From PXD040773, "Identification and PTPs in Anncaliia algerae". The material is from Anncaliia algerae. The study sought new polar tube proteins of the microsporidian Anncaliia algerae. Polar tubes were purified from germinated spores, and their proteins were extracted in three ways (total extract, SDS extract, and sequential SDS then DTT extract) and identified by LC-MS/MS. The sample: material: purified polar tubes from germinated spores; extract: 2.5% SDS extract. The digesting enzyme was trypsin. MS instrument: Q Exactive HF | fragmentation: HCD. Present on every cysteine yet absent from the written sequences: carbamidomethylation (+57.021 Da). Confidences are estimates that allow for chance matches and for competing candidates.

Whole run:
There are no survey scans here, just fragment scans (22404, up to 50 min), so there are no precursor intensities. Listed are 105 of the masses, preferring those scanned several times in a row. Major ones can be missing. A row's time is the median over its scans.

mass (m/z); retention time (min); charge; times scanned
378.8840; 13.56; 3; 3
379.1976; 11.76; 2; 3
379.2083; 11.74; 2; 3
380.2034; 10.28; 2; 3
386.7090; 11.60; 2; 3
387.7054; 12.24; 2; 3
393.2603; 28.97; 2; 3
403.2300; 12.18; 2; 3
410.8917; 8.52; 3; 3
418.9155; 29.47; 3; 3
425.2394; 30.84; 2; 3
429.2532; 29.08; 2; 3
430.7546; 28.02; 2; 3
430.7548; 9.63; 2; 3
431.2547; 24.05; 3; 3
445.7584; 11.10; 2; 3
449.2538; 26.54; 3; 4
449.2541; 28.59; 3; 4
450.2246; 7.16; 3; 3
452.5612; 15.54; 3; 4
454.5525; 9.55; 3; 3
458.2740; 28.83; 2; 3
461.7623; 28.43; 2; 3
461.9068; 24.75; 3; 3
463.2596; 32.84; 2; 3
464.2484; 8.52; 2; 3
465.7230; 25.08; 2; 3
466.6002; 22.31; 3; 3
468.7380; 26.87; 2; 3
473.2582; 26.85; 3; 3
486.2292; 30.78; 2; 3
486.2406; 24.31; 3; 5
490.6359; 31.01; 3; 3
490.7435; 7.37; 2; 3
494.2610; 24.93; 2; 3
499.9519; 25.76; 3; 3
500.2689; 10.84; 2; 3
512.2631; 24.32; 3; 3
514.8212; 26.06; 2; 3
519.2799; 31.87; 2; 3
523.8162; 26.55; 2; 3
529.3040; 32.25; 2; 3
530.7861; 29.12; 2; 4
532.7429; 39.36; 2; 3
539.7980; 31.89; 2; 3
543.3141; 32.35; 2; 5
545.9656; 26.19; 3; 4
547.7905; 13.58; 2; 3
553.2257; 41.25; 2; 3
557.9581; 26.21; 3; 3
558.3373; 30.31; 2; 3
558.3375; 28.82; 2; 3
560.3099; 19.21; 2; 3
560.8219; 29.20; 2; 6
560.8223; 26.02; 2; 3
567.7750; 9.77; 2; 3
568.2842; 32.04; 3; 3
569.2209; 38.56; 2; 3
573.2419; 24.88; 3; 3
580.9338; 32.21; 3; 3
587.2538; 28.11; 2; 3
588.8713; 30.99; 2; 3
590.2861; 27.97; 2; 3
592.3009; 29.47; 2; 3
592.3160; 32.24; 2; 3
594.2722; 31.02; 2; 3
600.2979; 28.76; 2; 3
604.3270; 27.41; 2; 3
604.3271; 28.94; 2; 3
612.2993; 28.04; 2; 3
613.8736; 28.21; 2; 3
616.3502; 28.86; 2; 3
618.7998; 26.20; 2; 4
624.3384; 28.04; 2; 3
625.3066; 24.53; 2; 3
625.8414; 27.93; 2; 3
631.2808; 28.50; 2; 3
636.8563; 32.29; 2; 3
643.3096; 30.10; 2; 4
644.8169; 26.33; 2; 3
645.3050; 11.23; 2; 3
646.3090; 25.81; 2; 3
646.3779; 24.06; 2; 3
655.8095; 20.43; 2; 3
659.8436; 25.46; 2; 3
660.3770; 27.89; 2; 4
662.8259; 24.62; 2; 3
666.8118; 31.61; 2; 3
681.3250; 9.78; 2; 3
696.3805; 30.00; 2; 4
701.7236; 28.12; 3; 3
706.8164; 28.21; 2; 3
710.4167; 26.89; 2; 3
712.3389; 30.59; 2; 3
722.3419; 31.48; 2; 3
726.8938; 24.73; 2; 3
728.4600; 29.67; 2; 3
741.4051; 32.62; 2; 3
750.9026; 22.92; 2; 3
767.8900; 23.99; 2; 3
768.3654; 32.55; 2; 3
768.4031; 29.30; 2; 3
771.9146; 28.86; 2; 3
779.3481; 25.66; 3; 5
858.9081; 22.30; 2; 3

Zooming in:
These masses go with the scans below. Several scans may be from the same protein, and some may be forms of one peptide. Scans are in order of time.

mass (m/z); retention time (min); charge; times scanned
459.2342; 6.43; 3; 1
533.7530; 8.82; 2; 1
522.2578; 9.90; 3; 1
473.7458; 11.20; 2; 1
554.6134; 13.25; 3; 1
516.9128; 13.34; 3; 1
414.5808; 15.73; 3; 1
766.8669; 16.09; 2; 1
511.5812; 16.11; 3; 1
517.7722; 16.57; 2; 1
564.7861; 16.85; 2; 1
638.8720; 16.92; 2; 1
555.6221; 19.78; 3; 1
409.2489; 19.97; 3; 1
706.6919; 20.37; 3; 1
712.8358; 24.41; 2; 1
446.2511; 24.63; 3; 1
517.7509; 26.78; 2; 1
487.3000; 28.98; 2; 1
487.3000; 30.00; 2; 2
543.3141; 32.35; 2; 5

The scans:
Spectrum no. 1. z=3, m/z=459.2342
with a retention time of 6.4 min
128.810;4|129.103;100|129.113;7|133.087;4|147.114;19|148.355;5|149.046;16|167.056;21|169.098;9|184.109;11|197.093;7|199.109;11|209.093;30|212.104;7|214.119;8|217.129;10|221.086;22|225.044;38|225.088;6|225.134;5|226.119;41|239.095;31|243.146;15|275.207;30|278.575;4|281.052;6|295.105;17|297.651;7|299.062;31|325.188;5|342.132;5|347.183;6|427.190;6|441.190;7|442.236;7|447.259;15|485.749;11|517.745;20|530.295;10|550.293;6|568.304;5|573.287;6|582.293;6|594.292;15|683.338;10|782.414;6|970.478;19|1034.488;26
Identified fragments: 129.103 = y(1)-H2O | 147.114 = y(1) | 197.093 = b(2)-NH3 | 214.119 = b(2) | 275.207 = y(2) | 297.651 = y(5)++ | 325.188 = b(3)-NH3 | 342.132 = int. PED | 347.183 = y(6)++ | 447.259 = y(4) | 485.749 = y(9)-CH4SO++ | 517.745 = y(9)++ | 530.295 = y(5)-CH4SO | 550.293 = b(5)-H2O | 568.304 = b(5) | 573.287 = y(10)-NH3++ | 594.292 = y(5) | 683.338 = b(6) | 782.414 = b(7) | 1034.488 = y(9)
What it could be:
  VNKPEDVM[Oxidation]GDKK 99%
From: 40S ribosomal protein S3 (H312_02565, A0A059EYZ1)

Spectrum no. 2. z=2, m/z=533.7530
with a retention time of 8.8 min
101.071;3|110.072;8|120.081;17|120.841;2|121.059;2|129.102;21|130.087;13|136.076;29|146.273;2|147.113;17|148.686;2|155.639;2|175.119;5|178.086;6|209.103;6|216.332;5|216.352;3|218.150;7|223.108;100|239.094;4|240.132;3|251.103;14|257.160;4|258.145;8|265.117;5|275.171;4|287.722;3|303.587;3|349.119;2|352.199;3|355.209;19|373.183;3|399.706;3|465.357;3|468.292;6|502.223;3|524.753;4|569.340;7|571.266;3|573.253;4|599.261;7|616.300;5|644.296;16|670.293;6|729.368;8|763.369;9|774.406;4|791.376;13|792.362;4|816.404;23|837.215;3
Identified fragments: 110.072 = Imm-H | 129.102 = y(1)-H2O | 130.087 = y(1)-NH3 | 136.076 = Imm-Y | 147.113 = y(1) | 209.103 = int. HA | 218.150 = y(2) | 223.108 = a(2) | 251.103 = b(2) | 349.119 = int. SCT | 352.199 = int. TIH | 355.209 = y(3) | 468.292 = y(4) | 524.753 = p-H2O++ | 569.340 = y(5) | 729.368 = y(6) | 816.404 = y(7)
What it could be:
  SYSCTIHAK 99%
From: Core Histone H2A/H2B/H3 domain-containing protein (H312_03537, A0A059EVR0)

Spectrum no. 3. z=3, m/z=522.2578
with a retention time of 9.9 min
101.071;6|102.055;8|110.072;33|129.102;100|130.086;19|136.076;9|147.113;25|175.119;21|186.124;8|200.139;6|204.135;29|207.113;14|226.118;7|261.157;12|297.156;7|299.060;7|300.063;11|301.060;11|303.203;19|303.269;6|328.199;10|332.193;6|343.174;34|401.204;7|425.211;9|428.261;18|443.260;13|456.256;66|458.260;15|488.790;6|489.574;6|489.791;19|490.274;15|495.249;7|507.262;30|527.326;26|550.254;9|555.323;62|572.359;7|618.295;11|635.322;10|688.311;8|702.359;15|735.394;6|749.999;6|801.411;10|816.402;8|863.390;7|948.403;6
Identified fragments: 101.071 = Imm-Q | 102.055 = Imm-E | 129.102 = y(1)-H2O | 130.086 = y(1)-NH3 | 147.113 = y(1) | 186.124 = y(2)-H2O | 204.135 = y(2) | 303.203 = y(3) | 343.174 = b(3) | 428.261 = a(4) | 443.260 = y(5)-CH4SO | 456.256 = b(4) | 507.262 = y(5) | 527.326 = a(5) | 555.323 = b(5) | 618.295 = y(6)-NH3 | 635.322 = y(6) | 702.359 = b(6) | 816.402 = b(7) | 863.390 = y(8)
What it could be:
  RGEIVM[Oxidation]NNQGM[Oxidation]VGK 99%
From: MSP domain-containing protein (H312_00180, A0A059F5Y3)

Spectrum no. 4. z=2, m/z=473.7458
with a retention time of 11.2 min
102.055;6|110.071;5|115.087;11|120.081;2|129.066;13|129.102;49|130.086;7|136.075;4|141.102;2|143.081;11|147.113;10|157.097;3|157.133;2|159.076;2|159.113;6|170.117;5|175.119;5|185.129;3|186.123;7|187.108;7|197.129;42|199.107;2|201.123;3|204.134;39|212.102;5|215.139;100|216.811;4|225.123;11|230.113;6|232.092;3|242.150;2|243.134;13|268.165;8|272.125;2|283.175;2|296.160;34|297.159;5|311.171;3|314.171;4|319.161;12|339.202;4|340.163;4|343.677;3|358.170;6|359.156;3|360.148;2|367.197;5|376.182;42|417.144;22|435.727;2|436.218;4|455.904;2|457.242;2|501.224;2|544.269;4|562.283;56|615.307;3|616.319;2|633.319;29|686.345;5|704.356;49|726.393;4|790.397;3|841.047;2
Identified fragments: 102.055 = a(1) | 115.087 = int. AA-CO | 129.102 = y(1)-H2O | 130.086 = y(1)-NH3 | 143.081 = int. AA | 147.113 = y(1) | 157.097 = int. VG | 157.133 = int. IA-CO | 159.076 = int. AS | 185.129 = int. IA | 186.123 = y(2)-H2O | 187.108 = y(2)-NH3 | 204.134 = y(2) | 212.102 = int. AAS-H2O | 215.139 = a(2) | 225.123 = b(2)-H2O | 230.113 = int. AAS | 243.134 = b(2) | 272.125 = int. VGD | 296.160 = b(3)-H2O | 314.171 = b(3) | 319.161 = y(3) | 343.677 = y(8)-H2O++ | 358.170 = y(4)-H2O | 359.156 = y(4)-NH3 | 367.197 = b(4)-H2O | 376.182 = y(4) | 457.242 = y(5)-H2O | 544.269 = y(6)-H2O | 562.283 = y(6) | 615.307 = y(7)-H2O | 633.319 = y(7) | 686.345 = y(8)-H2O | 704.356 = y(8)
What it could be:
  EIAASVGDGK 99%
From: Core Histone H2A/H2B/H3 domain-containing protein (H312_03537, A0A059EVR0)

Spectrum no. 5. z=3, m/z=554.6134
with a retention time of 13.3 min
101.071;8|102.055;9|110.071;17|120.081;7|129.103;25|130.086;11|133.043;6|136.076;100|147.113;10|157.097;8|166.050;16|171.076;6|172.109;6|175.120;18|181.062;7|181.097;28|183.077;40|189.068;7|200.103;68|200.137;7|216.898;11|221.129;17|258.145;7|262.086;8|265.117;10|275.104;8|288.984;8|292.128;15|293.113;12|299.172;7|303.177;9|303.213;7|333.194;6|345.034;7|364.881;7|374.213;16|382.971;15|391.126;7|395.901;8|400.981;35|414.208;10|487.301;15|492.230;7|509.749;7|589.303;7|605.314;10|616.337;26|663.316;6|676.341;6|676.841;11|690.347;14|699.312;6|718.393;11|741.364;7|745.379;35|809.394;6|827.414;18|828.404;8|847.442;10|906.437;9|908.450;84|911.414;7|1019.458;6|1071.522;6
Identified fragments: 101.071 = Imm-Q | 110.071 = Imm-H | 129.103 = y(1)-H2O | 130.086 = y(1)-NH3 | 136.076 = Imm-Y | 147.113 = y(1) | 275.104 = b(2)-NH3 | 292.128 = b(2) | 299.172 = int. QGL | 303.213 = y(2) | 414.208 = y(7)++ | 589.303 = y(5) | 676.341 = y(12)-H2O++ | 676.841 = y(12)-NH3++ | 690.347 = y(6) | 809.394 = y(7)-H2O | 827.414 = y(7) | 1071.522 = y(9)
What it could be:
  YQQGLMIHTGNDRK via the M+1 peak 99%
From: 40S ribosomal protein S3 (H312_02565, A0A059EYZ1)

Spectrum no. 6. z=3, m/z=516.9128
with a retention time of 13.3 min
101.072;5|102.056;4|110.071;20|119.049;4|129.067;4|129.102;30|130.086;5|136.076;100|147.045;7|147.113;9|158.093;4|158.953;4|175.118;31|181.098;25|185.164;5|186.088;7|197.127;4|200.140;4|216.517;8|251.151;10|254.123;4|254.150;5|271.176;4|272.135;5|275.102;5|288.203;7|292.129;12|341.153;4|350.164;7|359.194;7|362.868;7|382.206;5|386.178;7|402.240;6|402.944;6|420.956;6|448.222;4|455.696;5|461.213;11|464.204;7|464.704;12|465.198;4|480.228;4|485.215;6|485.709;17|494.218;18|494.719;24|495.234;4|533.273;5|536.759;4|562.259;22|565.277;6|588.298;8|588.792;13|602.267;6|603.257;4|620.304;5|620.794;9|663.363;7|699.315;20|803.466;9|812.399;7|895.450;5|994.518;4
Identified fragments: 101.072 = Imm-Q | 110.071 = Imm-H | 136.076 = Imm-Y | 158.093 = y(1)-NH3 | 175.118 = y(1) | 186.088 = int. QG | 251.151 = int. IH | 272.135 = y(2)-H2O | 275.102 = b(2)-NH3 | 292.129 = b(2) | 341.153 = y(6)-H2O++ | 350.164 = y(6)++ | 386.178 = y(3)-H2O | 448.222 = y(8)-CH4SO++ | 461.213 = y(4) | 480.228 = y(8)++ | 533.273 = y(10)-CH4SO++ | 536.759 = y(9)++ | 562.259 = y(5) | 565.277 = y(10)++ | 620.304 = y(11)-H2O++ | 620.794 = y(11)-NH3++ | 699.315 = y(6) | 812.399 = y(7)
What it could be:
  YQQGLM[Oxidation]IHTGNDR 99%
From: 40S ribosomal protein S3 (H312_02565, A0A059EYZ1)

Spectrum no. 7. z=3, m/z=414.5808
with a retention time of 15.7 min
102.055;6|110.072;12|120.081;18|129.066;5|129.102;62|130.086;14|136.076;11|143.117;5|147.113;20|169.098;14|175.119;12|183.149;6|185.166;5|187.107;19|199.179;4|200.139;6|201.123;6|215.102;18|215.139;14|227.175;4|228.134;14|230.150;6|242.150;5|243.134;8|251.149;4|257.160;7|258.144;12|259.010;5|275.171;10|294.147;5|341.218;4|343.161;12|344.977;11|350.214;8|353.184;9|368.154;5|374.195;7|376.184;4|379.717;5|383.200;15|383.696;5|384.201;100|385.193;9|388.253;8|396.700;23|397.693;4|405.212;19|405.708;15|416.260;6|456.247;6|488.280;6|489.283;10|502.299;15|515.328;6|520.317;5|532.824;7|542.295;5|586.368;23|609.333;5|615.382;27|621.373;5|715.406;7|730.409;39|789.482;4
Identified fragments: 102.055 = Imm-E | 110.072 = Imm-H | 129.102 = y(1)-H2O | 130.086 = y(1)-NH3 | 147.113 = y(1) | 230.150 = y(2)-CH4SO | 294.147 = y(2) | 520.317 = y(4) | 609.333 = b(5)
What it could be:
  IKTEHILLM[Oxidation]K 90%
From: Plectin/eS10 N-terminal domain-containing protein (H312_01293, A0A059F2F8)

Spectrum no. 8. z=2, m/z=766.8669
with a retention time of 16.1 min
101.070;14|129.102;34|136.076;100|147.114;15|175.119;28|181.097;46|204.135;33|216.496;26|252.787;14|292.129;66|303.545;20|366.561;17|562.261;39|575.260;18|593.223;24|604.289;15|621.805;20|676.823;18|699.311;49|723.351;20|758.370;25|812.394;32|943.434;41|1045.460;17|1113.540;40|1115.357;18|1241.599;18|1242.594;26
Relative to scan 6, the neutral mass is about 16.00 Da lighter. The peaks in common include scan 6's b(2), y(1), y(5), y(6) and y(7).
Identified fragments: 101.070 = Imm-Q | 136.076 = Imm-Y | 175.119 = y(1) | 292.129 = b(2) | 562.261 = y(5) | 676.823 = y(12)-NH3++ | 699.311 = y(6) | 812.394 = y(7) | 943.434 = y(8) | 1113.540 = y(10) | 1241.599 = y(11) | 1242.594 = y(11) isotope
What it could be:
  YQQGLMIHTGNDR 99%
From: 40S ribosomal protein S3 (H312_02565, A0A059EYZ1)

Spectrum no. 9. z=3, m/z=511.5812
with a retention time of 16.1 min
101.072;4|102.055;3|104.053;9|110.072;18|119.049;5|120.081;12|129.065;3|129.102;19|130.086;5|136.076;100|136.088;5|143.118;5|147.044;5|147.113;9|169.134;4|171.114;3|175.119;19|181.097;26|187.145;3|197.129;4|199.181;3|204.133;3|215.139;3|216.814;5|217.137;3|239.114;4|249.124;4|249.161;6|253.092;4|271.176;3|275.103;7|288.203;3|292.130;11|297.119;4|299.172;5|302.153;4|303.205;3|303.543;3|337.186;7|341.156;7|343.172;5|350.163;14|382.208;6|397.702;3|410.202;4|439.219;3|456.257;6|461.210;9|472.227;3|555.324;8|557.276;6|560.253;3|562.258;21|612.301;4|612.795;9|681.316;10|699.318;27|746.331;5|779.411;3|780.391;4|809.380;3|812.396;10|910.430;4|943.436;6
The same neutral mass as scan 8, in a different charge state and at about the same time. Shared peaks include that scan's b(2), y(1), y(5), y(6), y(7) and y(8).
Identified fragments: 101.072 = Imm-Q | 104.053 = Imm-M | 110.072 = Imm-H | 136.076 = Imm-Y | 143.118 = int. GL-CO | 171.114 = int. GL | 175.119 = y(1) | 239.114 = int. HT | 275.103 = b(2)-NH3 | 292.130 = b(2) | 299.172 = int. QGL | 302.153 = int. GLM | 341.156 = y(6)-H2O++ | 350.163 = y(6)++ | 397.702 = y(7)-H2O++ | 461.210 = y(4) | 472.227 = y(8)++ | 557.276 = y(10)++ | 562.258 = y(5) | 612.301 = y(11)-H2O++ | 612.795 = y(11)-NH3++ | 699.318 = y(6) | 812.396 = y(7) | 943.436 = y(8)
What it could be:
  YQQGLMIHTGNDR 99%
From: 40S ribosomal protein S3 (H312_02565, A0A059EYZ1)

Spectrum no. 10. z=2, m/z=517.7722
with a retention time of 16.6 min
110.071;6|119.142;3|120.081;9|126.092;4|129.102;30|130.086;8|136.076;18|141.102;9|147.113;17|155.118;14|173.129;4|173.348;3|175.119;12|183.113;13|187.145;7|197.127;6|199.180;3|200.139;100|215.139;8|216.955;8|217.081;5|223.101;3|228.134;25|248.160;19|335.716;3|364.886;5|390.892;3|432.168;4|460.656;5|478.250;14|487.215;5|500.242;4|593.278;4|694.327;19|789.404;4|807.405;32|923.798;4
Identified fragments: 129.102 = y(1)-H2O | 130.086 = y(1)-NH3 | 147.113 = y(1) | 187.145 = int. IT-CO | 197.127 = int. IT-H2O | 200.139 = a(2) | 215.139 = int. IT | 217.081 = int. TD | 228.134 = b(2) | 248.160 = y(2) | 478.250 = y(4) | 593.278 = y(5) | 694.327 = y(6) | 789.404 = y(7)-H2O | 807.405 = y(7)
What it could be:
  NIITDTETK 98%
From: Protein transport protein SEC31 (H312_02956, A0A059EXL3)

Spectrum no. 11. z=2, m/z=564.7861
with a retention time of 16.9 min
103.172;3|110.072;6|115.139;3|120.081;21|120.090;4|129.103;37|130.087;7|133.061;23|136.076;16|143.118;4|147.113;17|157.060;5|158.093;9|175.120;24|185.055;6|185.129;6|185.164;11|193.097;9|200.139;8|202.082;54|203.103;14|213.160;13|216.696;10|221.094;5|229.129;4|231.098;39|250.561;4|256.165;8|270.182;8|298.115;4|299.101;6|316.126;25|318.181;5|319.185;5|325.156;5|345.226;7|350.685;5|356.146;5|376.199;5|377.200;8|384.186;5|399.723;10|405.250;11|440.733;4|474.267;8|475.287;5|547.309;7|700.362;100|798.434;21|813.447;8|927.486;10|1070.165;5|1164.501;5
Identified fragments: 158.093 = y(1)-NH3 | 175.120 = y(1) | 185.055 = b(2)-NH3 | 202.082 = b(2) | 298.115 = b(3)-H2O | 299.101 = b(3)-NH3 | 316.126 = b(3) | 345.226 = y(3) | 350.685 = y(6)++ | 356.146 = int. PEE | 474.267 = y(4) | 700.362 = y(6) | 813.447 = y(7) | 927.486 = y(8)
What it could be:
  NSNIPEELGR 95%
From: Uncharacterized protein (H312_01347, A0A059F2P0)

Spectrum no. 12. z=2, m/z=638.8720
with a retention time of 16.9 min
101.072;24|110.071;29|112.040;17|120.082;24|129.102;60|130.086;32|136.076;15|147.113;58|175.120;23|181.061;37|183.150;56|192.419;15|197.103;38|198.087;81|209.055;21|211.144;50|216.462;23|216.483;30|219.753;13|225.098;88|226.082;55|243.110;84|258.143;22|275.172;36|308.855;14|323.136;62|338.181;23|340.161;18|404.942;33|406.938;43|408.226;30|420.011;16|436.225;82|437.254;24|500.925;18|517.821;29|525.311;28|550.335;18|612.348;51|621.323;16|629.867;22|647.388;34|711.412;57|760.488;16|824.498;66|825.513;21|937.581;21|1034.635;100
Identified fragments: 101.072 = a(1) | 110.071 = Imm-H | 129.102 = y(1)-H2O | 130.086 = y(1)-NH3 | 147.113 = y(1) | 183.150 = int. PL-CO | 211.144 = int. PL | 225.098 = b(2)-H2O | 226.082 = b(2)-NH3 | 243.110 = b(2) | 258.143 = y(2)-NH3 | 275.172 = y(2) | 323.136 = b(3)-NH3 | 338.181 = int. SHI | 340.161 = b(3) | 436.225 = b(4)-NH3 | 437.254 = int. LVSH | 517.821 = y(9)++ | 525.311 = y(4) | 612.348 = y(5) | 629.867 = p-H2O++ | 647.388 = b(6)-H2O | 711.412 = y(6) | 824.498 = y(7) | 937.581 = y(8) | 1034.635 = y(9)
What it could be:
  QNPLLVSHIQK 99%
From: 40S ribosomal protein S3 (H312_02565, A0A059EYZ1)

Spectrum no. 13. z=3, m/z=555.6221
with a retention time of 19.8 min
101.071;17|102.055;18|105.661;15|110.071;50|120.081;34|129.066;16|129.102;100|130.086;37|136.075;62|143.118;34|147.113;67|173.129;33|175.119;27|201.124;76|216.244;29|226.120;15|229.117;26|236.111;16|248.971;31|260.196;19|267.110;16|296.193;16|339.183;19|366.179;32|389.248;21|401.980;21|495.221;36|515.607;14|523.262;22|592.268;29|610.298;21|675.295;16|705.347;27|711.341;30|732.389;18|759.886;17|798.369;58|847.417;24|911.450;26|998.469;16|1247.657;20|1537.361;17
Identified fragments: 102.055 = Imm-E | 110.071 = Imm-H | 129.102 = y(1)-H2O | 130.086 = y(1)-NH3 | 147.113 = y(1) | 201.124 = a(2) | 229.117 = b(2) | 366.179 = b(3) | 389.248 = y(3) | 495.221 = b(4) | 592.268 = b(5) | 705.347 = b(6) | 732.389 = y(6) | 759.886 = b(13)++ | 847.417 = y(7)
What it could be:
  DIHEPILDDEVNKK 98%
From: Protein transport protein SEC31 (H312_02956, A0A059EXL3)

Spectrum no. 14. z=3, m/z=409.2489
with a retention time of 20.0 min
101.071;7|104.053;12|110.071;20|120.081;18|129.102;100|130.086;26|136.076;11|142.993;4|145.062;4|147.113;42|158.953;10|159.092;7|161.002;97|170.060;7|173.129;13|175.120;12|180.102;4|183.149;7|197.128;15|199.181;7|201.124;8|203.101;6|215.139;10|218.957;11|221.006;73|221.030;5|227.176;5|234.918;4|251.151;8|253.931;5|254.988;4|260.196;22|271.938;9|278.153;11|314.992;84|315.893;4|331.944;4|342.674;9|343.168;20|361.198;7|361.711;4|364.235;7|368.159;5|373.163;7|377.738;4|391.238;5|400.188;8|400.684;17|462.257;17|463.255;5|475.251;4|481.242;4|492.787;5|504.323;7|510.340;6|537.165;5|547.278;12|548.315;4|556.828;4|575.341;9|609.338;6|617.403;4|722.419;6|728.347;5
Compared with scan 7, the neutral mass is about 16.00 Da lighter. The peaks in common include that scan's b(5) and y(1). Shifted by that mass: scan 7's y(2) to 278.153, y(4) to 504.323.
Identified fragments: 104.053 = Imm-M | 110.071 = Imm-H | 129.102 = y(1)-H2O | 130.086 = y(1)-NH3 | 147.113 = y(1) | 278.153 = y(2) | 361.711 = b(6)++ | 377.738 = y(6)++ | 391.238 = y(3) | 492.787 = y(8)++ | 504.323 = y(4) | 548.315 = y(9)-NH3++ | 556.828 = y(9)++ | 609.338 = b(5) | 617.403 = y(5) | 722.419 = b(6)
What it could be:
  IKTEHILLMK 99%
From: Plectin/eS10 N-terminal domain-containing protein (H312_01293, A0A059F2F8)

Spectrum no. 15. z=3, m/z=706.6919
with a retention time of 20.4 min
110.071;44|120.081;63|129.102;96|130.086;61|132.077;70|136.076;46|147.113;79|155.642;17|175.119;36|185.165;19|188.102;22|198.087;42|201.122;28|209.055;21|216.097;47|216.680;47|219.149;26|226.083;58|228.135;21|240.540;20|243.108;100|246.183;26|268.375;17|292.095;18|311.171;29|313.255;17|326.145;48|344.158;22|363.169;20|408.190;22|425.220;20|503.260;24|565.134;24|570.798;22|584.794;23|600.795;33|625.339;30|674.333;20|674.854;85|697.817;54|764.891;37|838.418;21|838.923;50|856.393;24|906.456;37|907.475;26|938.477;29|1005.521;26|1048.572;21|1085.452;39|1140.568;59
Identified fragments: 110.071 = Imm-H | 120.081 = Imm-F | 129.102 = y(1)-H2O | 130.086 = y(1)-NH3 | 136.076 = Imm-Y | 147.113 = y(1) | 201.122 = int. TV | 226.083 = b(2)-NH3 | 243.108 = b(2) | 246.183 = y(2) | 326.145 = b(3)-H2O | 344.158 = b(3) | 425.220 = b(4)-H2O | 570.798 = y(10)++ | 764.891 = y(14)++ | 838.418 = y(15)++ | 906.456 = y(8) | 938.477 = y(17)++ | 1140.568 = y(10)
What it could be:
  NQTVFSLTSPHHYTGTTVK 90%
From: Protein transport protein SEC31 (H312_02956, A0A059EXL3)

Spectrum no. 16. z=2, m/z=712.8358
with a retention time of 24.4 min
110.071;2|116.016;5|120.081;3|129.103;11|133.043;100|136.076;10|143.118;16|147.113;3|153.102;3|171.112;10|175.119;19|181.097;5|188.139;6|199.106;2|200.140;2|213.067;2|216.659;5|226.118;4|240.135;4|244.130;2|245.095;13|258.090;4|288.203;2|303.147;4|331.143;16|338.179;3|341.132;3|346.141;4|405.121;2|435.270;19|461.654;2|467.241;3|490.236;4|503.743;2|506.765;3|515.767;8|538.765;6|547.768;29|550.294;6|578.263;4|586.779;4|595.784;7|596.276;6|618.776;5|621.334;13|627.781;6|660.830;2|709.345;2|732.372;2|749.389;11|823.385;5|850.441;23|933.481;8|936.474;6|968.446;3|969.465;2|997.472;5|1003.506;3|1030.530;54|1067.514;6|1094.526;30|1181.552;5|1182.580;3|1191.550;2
Identified fragments: 120.081 = Imm-F | 133.043 = Imm-C(cam) | 143.118 = a(2) | 153.102 = b(2)-H2O | 171.112 = b(2) | 175.119 = y(1) | 245.095 = int. PM[Oxidation] | 258.090 = int. CP | 288.203 = y(2) | 303.147 = a(3) | 331.143 = b(3) | 346.141 = int. PM[Oxidation]T | 435.270 = y(3) | 490.236 = y(8)-H2O++ | 515.767 = y(9)-CH4SO++ | 538.765 = y(9)-H2O++ | 547.768 = y(9)++ | 550.294 = y(4) | 595.784 = y(10)-CH4SO++ | 618.776 = y(10)-H2O++ | 621.334 = y(5) | 627.781 = y(10)++ | 732.372 = y(6)-NH3 | 749.389 = y(6) | 850.441 = y(7) | 933.481 = y(8)-CH4SO | 997.472 = y(8) | 1030.530 = y(9)-CH4SO | 1094.526 = y(9)
What it could be:
  GLCPM[Oxidation]TQADFIR 99%
From: 40S ribosomal protein S3 (H312_02565, A0A059EYZ1)

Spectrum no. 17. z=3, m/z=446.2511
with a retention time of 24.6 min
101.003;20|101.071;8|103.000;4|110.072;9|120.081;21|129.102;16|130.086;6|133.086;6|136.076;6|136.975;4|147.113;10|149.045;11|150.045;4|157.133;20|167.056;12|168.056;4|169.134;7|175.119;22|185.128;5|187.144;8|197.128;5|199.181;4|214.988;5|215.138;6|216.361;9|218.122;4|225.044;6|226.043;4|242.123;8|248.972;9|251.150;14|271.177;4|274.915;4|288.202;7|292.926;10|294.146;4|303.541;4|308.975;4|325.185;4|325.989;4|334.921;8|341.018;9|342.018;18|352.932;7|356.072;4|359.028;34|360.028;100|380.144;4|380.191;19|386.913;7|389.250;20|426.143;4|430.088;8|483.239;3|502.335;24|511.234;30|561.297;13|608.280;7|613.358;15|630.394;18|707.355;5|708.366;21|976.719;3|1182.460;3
Identified fragments: 101.071 = Imm-Q | 110.072 = Imm-H | 175.119 = y(1) | 251.150 = b(2) | 271.177 = y(2)-NH3 | 288.202 = y(2) | 325.185 = int. PVQ | 380.191 = b(3) | 389.250 = y(3) | 483.239 = a(4) | 502.335 = y(4) | 511.234 = b(4) | 608.280 = b(5) | 630.394 = y(5) | 707.355 = b(6)
What it could be:
  LHEMPVQITIR 99%
From: 40S ribosomal protein S3 (H312_02565, A0A059EYZ1)

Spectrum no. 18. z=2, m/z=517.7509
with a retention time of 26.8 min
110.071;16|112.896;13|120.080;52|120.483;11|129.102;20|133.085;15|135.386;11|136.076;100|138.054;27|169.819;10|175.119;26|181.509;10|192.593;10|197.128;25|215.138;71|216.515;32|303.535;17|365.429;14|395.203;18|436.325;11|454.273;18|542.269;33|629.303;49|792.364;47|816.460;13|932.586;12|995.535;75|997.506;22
Identified fragments: 120.080 = Imm-F | 136.076 = Imm-Y | 175.119 = y(1) | 215.138 = a(2) | 395.203 = y(3) | 542.269 = y(4) | 629.303 = y(5) | 792.364 = y(6)
What it could be:
  EIYSFYGR 95%
From: Uncharacterized protein (H312_01347, A0A059F2P0)

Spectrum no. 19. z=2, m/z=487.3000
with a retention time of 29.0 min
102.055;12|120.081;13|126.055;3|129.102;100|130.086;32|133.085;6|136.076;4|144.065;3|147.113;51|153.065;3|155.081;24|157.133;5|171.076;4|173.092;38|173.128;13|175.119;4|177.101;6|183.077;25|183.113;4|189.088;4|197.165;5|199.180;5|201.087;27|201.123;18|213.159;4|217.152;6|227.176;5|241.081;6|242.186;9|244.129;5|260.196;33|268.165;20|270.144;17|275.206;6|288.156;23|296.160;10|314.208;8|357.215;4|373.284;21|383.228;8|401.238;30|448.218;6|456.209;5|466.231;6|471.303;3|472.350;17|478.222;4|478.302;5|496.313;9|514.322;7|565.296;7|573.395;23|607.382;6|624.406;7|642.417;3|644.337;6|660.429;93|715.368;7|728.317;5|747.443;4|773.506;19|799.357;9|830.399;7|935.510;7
Identified fragments: 102.055 = a(1) | 129.102 = y(1)-H2O | 130.086 = y(1)-NH3 | 147.113 = y(1) | 171.076 = int. ST-H2O | 173.092 = a(2) | 173.128 = int. IS-CO | 183.077 = b(2)-H2O | 183.113 = int. IS-H2O | 189.088 = int. ST | 199.180 = int. LL-CO | 201.087 = b(2) | 201.123 = int. IS | 213.159 = int. VL | 227.176 = int. LL | 242.186 = y(2)-H2O | 260.196 = y(2) | 270.144 = int. STV-H2O | 288.156 = int. STV | 296.160 = b(3)-H2O | 314.208 = int. TVL | 373.284 = y(3) | 401.238 = int. ISTV | 472.350 = y(4) | 573.395 = y(5) | 642.417 = y(6)-H2O | 660.429 = y(6) | 773.506 = y(7)
What it could be:
  EAISTVLLK 99%
From: 40S ribosomal protein S3 (H312_02565, A0A059EYZ1)

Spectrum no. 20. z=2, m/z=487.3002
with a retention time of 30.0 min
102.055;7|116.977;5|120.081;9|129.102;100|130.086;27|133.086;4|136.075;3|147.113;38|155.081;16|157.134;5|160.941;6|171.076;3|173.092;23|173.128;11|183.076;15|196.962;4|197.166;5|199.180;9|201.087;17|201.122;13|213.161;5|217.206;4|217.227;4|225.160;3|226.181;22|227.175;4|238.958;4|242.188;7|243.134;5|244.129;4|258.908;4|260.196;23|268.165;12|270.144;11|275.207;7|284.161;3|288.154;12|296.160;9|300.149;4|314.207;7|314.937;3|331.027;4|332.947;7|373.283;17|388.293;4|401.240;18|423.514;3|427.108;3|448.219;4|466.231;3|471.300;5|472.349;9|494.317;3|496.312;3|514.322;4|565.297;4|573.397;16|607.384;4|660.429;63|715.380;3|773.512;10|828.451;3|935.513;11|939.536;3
Same precursor as scan 19. Shared peaks include scan 19's b(2), y(1), y(2), y(3), y(4), y(5), y(6) and y(7).
Identified fragments: 102.055 = a(1) | 129.102 = y(1)-H2O | 130.086 = y(1)-NH3 | 147.113 = y(1) | 173.092 = a(2) | 183.076 = b(2)-H2O | 201.087 = b(2) | 242.188 = y(2)-H2O | 260.196 = y(2) | 270.144 = int. STV-H2O | 288.154 = int. STV | 296.160 = b(3)-H2O | 314.207 = int. TVL | 373.283 = y(3) | 401.240 = int. ISTV | 472.349 = y(4) | 573.397 = y(5) | 660.429 = y(6) | 773.512 = y(7)
What it could be:
  EAISTVLLK 99%
From: 40S ribosomal protein S3 (H312_02565, A0A059EYZ1)

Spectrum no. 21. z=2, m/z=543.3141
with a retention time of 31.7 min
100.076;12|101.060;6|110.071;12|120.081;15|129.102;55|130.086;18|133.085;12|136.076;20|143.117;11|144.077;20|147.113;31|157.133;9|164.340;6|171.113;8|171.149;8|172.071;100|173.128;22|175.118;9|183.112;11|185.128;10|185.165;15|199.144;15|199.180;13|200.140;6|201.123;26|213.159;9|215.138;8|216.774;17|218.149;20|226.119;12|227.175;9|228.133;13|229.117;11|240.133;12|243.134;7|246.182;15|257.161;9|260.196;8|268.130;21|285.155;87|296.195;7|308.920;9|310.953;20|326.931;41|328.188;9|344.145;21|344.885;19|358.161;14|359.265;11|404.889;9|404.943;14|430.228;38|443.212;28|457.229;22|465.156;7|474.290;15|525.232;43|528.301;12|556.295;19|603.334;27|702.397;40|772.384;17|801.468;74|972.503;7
Identified fragments: 129.102 = y(1)-H2O | 130.086 = y(1)-NH3 | 144.077 = a(2) | 147.113 = y(1) | 172.071 = b(2) | 246.182 = y(2) | 257.161 = a(3) | 268.130 = b(3)-NH3 | 285.155 = b(3) | 328.188 = int. VVE | 344.145 = int. VED | 358.161 = int. EDI | 359.265 = y(3) | 443.212 = int. VVED | 457.229 = int. VEDI | 474.290 = y(4) | 603.334 = y(5) | 702.397 = y(6) | 801.468 = y(7)
What it could be:
  NGIVVEDIVK 99%
From: Plectin/eS10 N-terminal domain-containing protein (H312_01293, A0A059F2F8)

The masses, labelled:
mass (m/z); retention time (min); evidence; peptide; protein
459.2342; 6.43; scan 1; VNKPEDVM[Oxidation]GDKK; 40S ribosomal protein S3 (A0A059EYZ1)
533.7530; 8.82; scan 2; SYSCTIHAK; Core Histone H2A/H2B/H3 domain-containing protein (A0A059EVR0)
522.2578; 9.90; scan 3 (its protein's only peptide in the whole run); RGEIVM[Oxidation]NNQGM[Oxidation]VGK; MSP domain-containing protein (A0A059F5Y3) (rests on one peptide)
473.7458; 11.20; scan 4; EIAASVGDGK; Core Histone H2A/H2B/H3 domain-containing protein (A0A059EVR0)
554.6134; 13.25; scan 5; YQQGLMIHTGNDRK via the M+1 peak; 40S ribosomal protein S3 (A0A059EYZ1)
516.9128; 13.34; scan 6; YQQGLM[Oxidation]IHTGNDR; 40S ribosomal protein S3 (A0A059EYZ1)
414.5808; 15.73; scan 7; IKTEHILLM[Oxidation]K; Plectin/eS10 N-terminal domain-containing protein (A0A059F2F8)
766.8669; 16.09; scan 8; YQQGLMIHTGNDR; 40S ribosomal protein S3 (A0A059EYZ1)
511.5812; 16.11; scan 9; YQQGLMIHTGNDR; 40S ribosomal protein S3 (A0A059EYZ1)
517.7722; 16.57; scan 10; NIITDTETK; Protein transport protein SEC31 (A0A059EXL3)
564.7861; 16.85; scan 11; NSNIPEELGR; Uncharacterized protein (A0A059F2P0)
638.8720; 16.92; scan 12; QNPLLVSHIQK; 40S ribosomal protein S3 (A0A059EYZ1)
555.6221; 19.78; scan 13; DIHEPILDDEVNKK; Protein transport protein SEC31 (A0A059EXL3)
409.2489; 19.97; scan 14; IKTEHILLMK; Plectin/eS10 N-terminal domain-containing protein (A0A059F2F8)
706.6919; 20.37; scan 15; NQTVFSLTSPHHYTGTTVK; Protein transport protein SEC31 (A0A059EXL3)
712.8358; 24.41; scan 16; GLCPM[Oxidation]TQADFIR; 40S ribosomal protein S3 (A0A059EYZ1)
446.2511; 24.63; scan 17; LHEMPVQITIR; 40S ribosomal protein S3 (A0A059EYZ1)
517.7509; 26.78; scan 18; EIYSFYGR; Uncharacterized protein (A0A059F2P0)
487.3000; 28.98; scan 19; EAISTVLLK; 40S ribosomal protein S3 (A0A059EYZ1)
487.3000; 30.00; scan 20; EAISTVLLK; 40S ribosomal protein S3 (A0A059EYZ1)
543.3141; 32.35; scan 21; NGIVVEDIVK; Plectin/eS10 N-terminal domain-containing protein (A0A059F2F8)

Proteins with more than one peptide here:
- Scans 1, 5, 6, 8, 9, 12, 16, 17, 19 and 20: 7 peptides of 40S ribosomal protein S3 (H312_02565, A0A059EYZ1). These scans cover residues 4-14, 41-63, 95-106, 152-165 and 170-178 of its 216 residues.
- Scans 2 and 4: 2 peptides of Core Histone H2A/H2B/H3 domain-containing protein (H312_03537, A0A059EVR0). These scans cover residues 92-101 and 128-136 of its 154 residues.
- Scans 7, 14 and 21: 2 peptides of Plectin/eS10 N-terminal domain-containing protein (H312_01293, A0A059F2F8). These scans cover residues 4-13 and 20-29 of its 104 residues.
- Scans 10, 13 and 15: 3 peptides of Protein transport protein SEC31 (H312_02956, A0A059EXL3). These scans cover residues 3-21, 292-305 and 547-555 of its 978 residues.
- Scans 11 and 18: 2 peptides of Uncharacterized protein (H312_01347, A0A059F2P0). These scans cover residues 224-231 and 362-371 of its 1035 residues.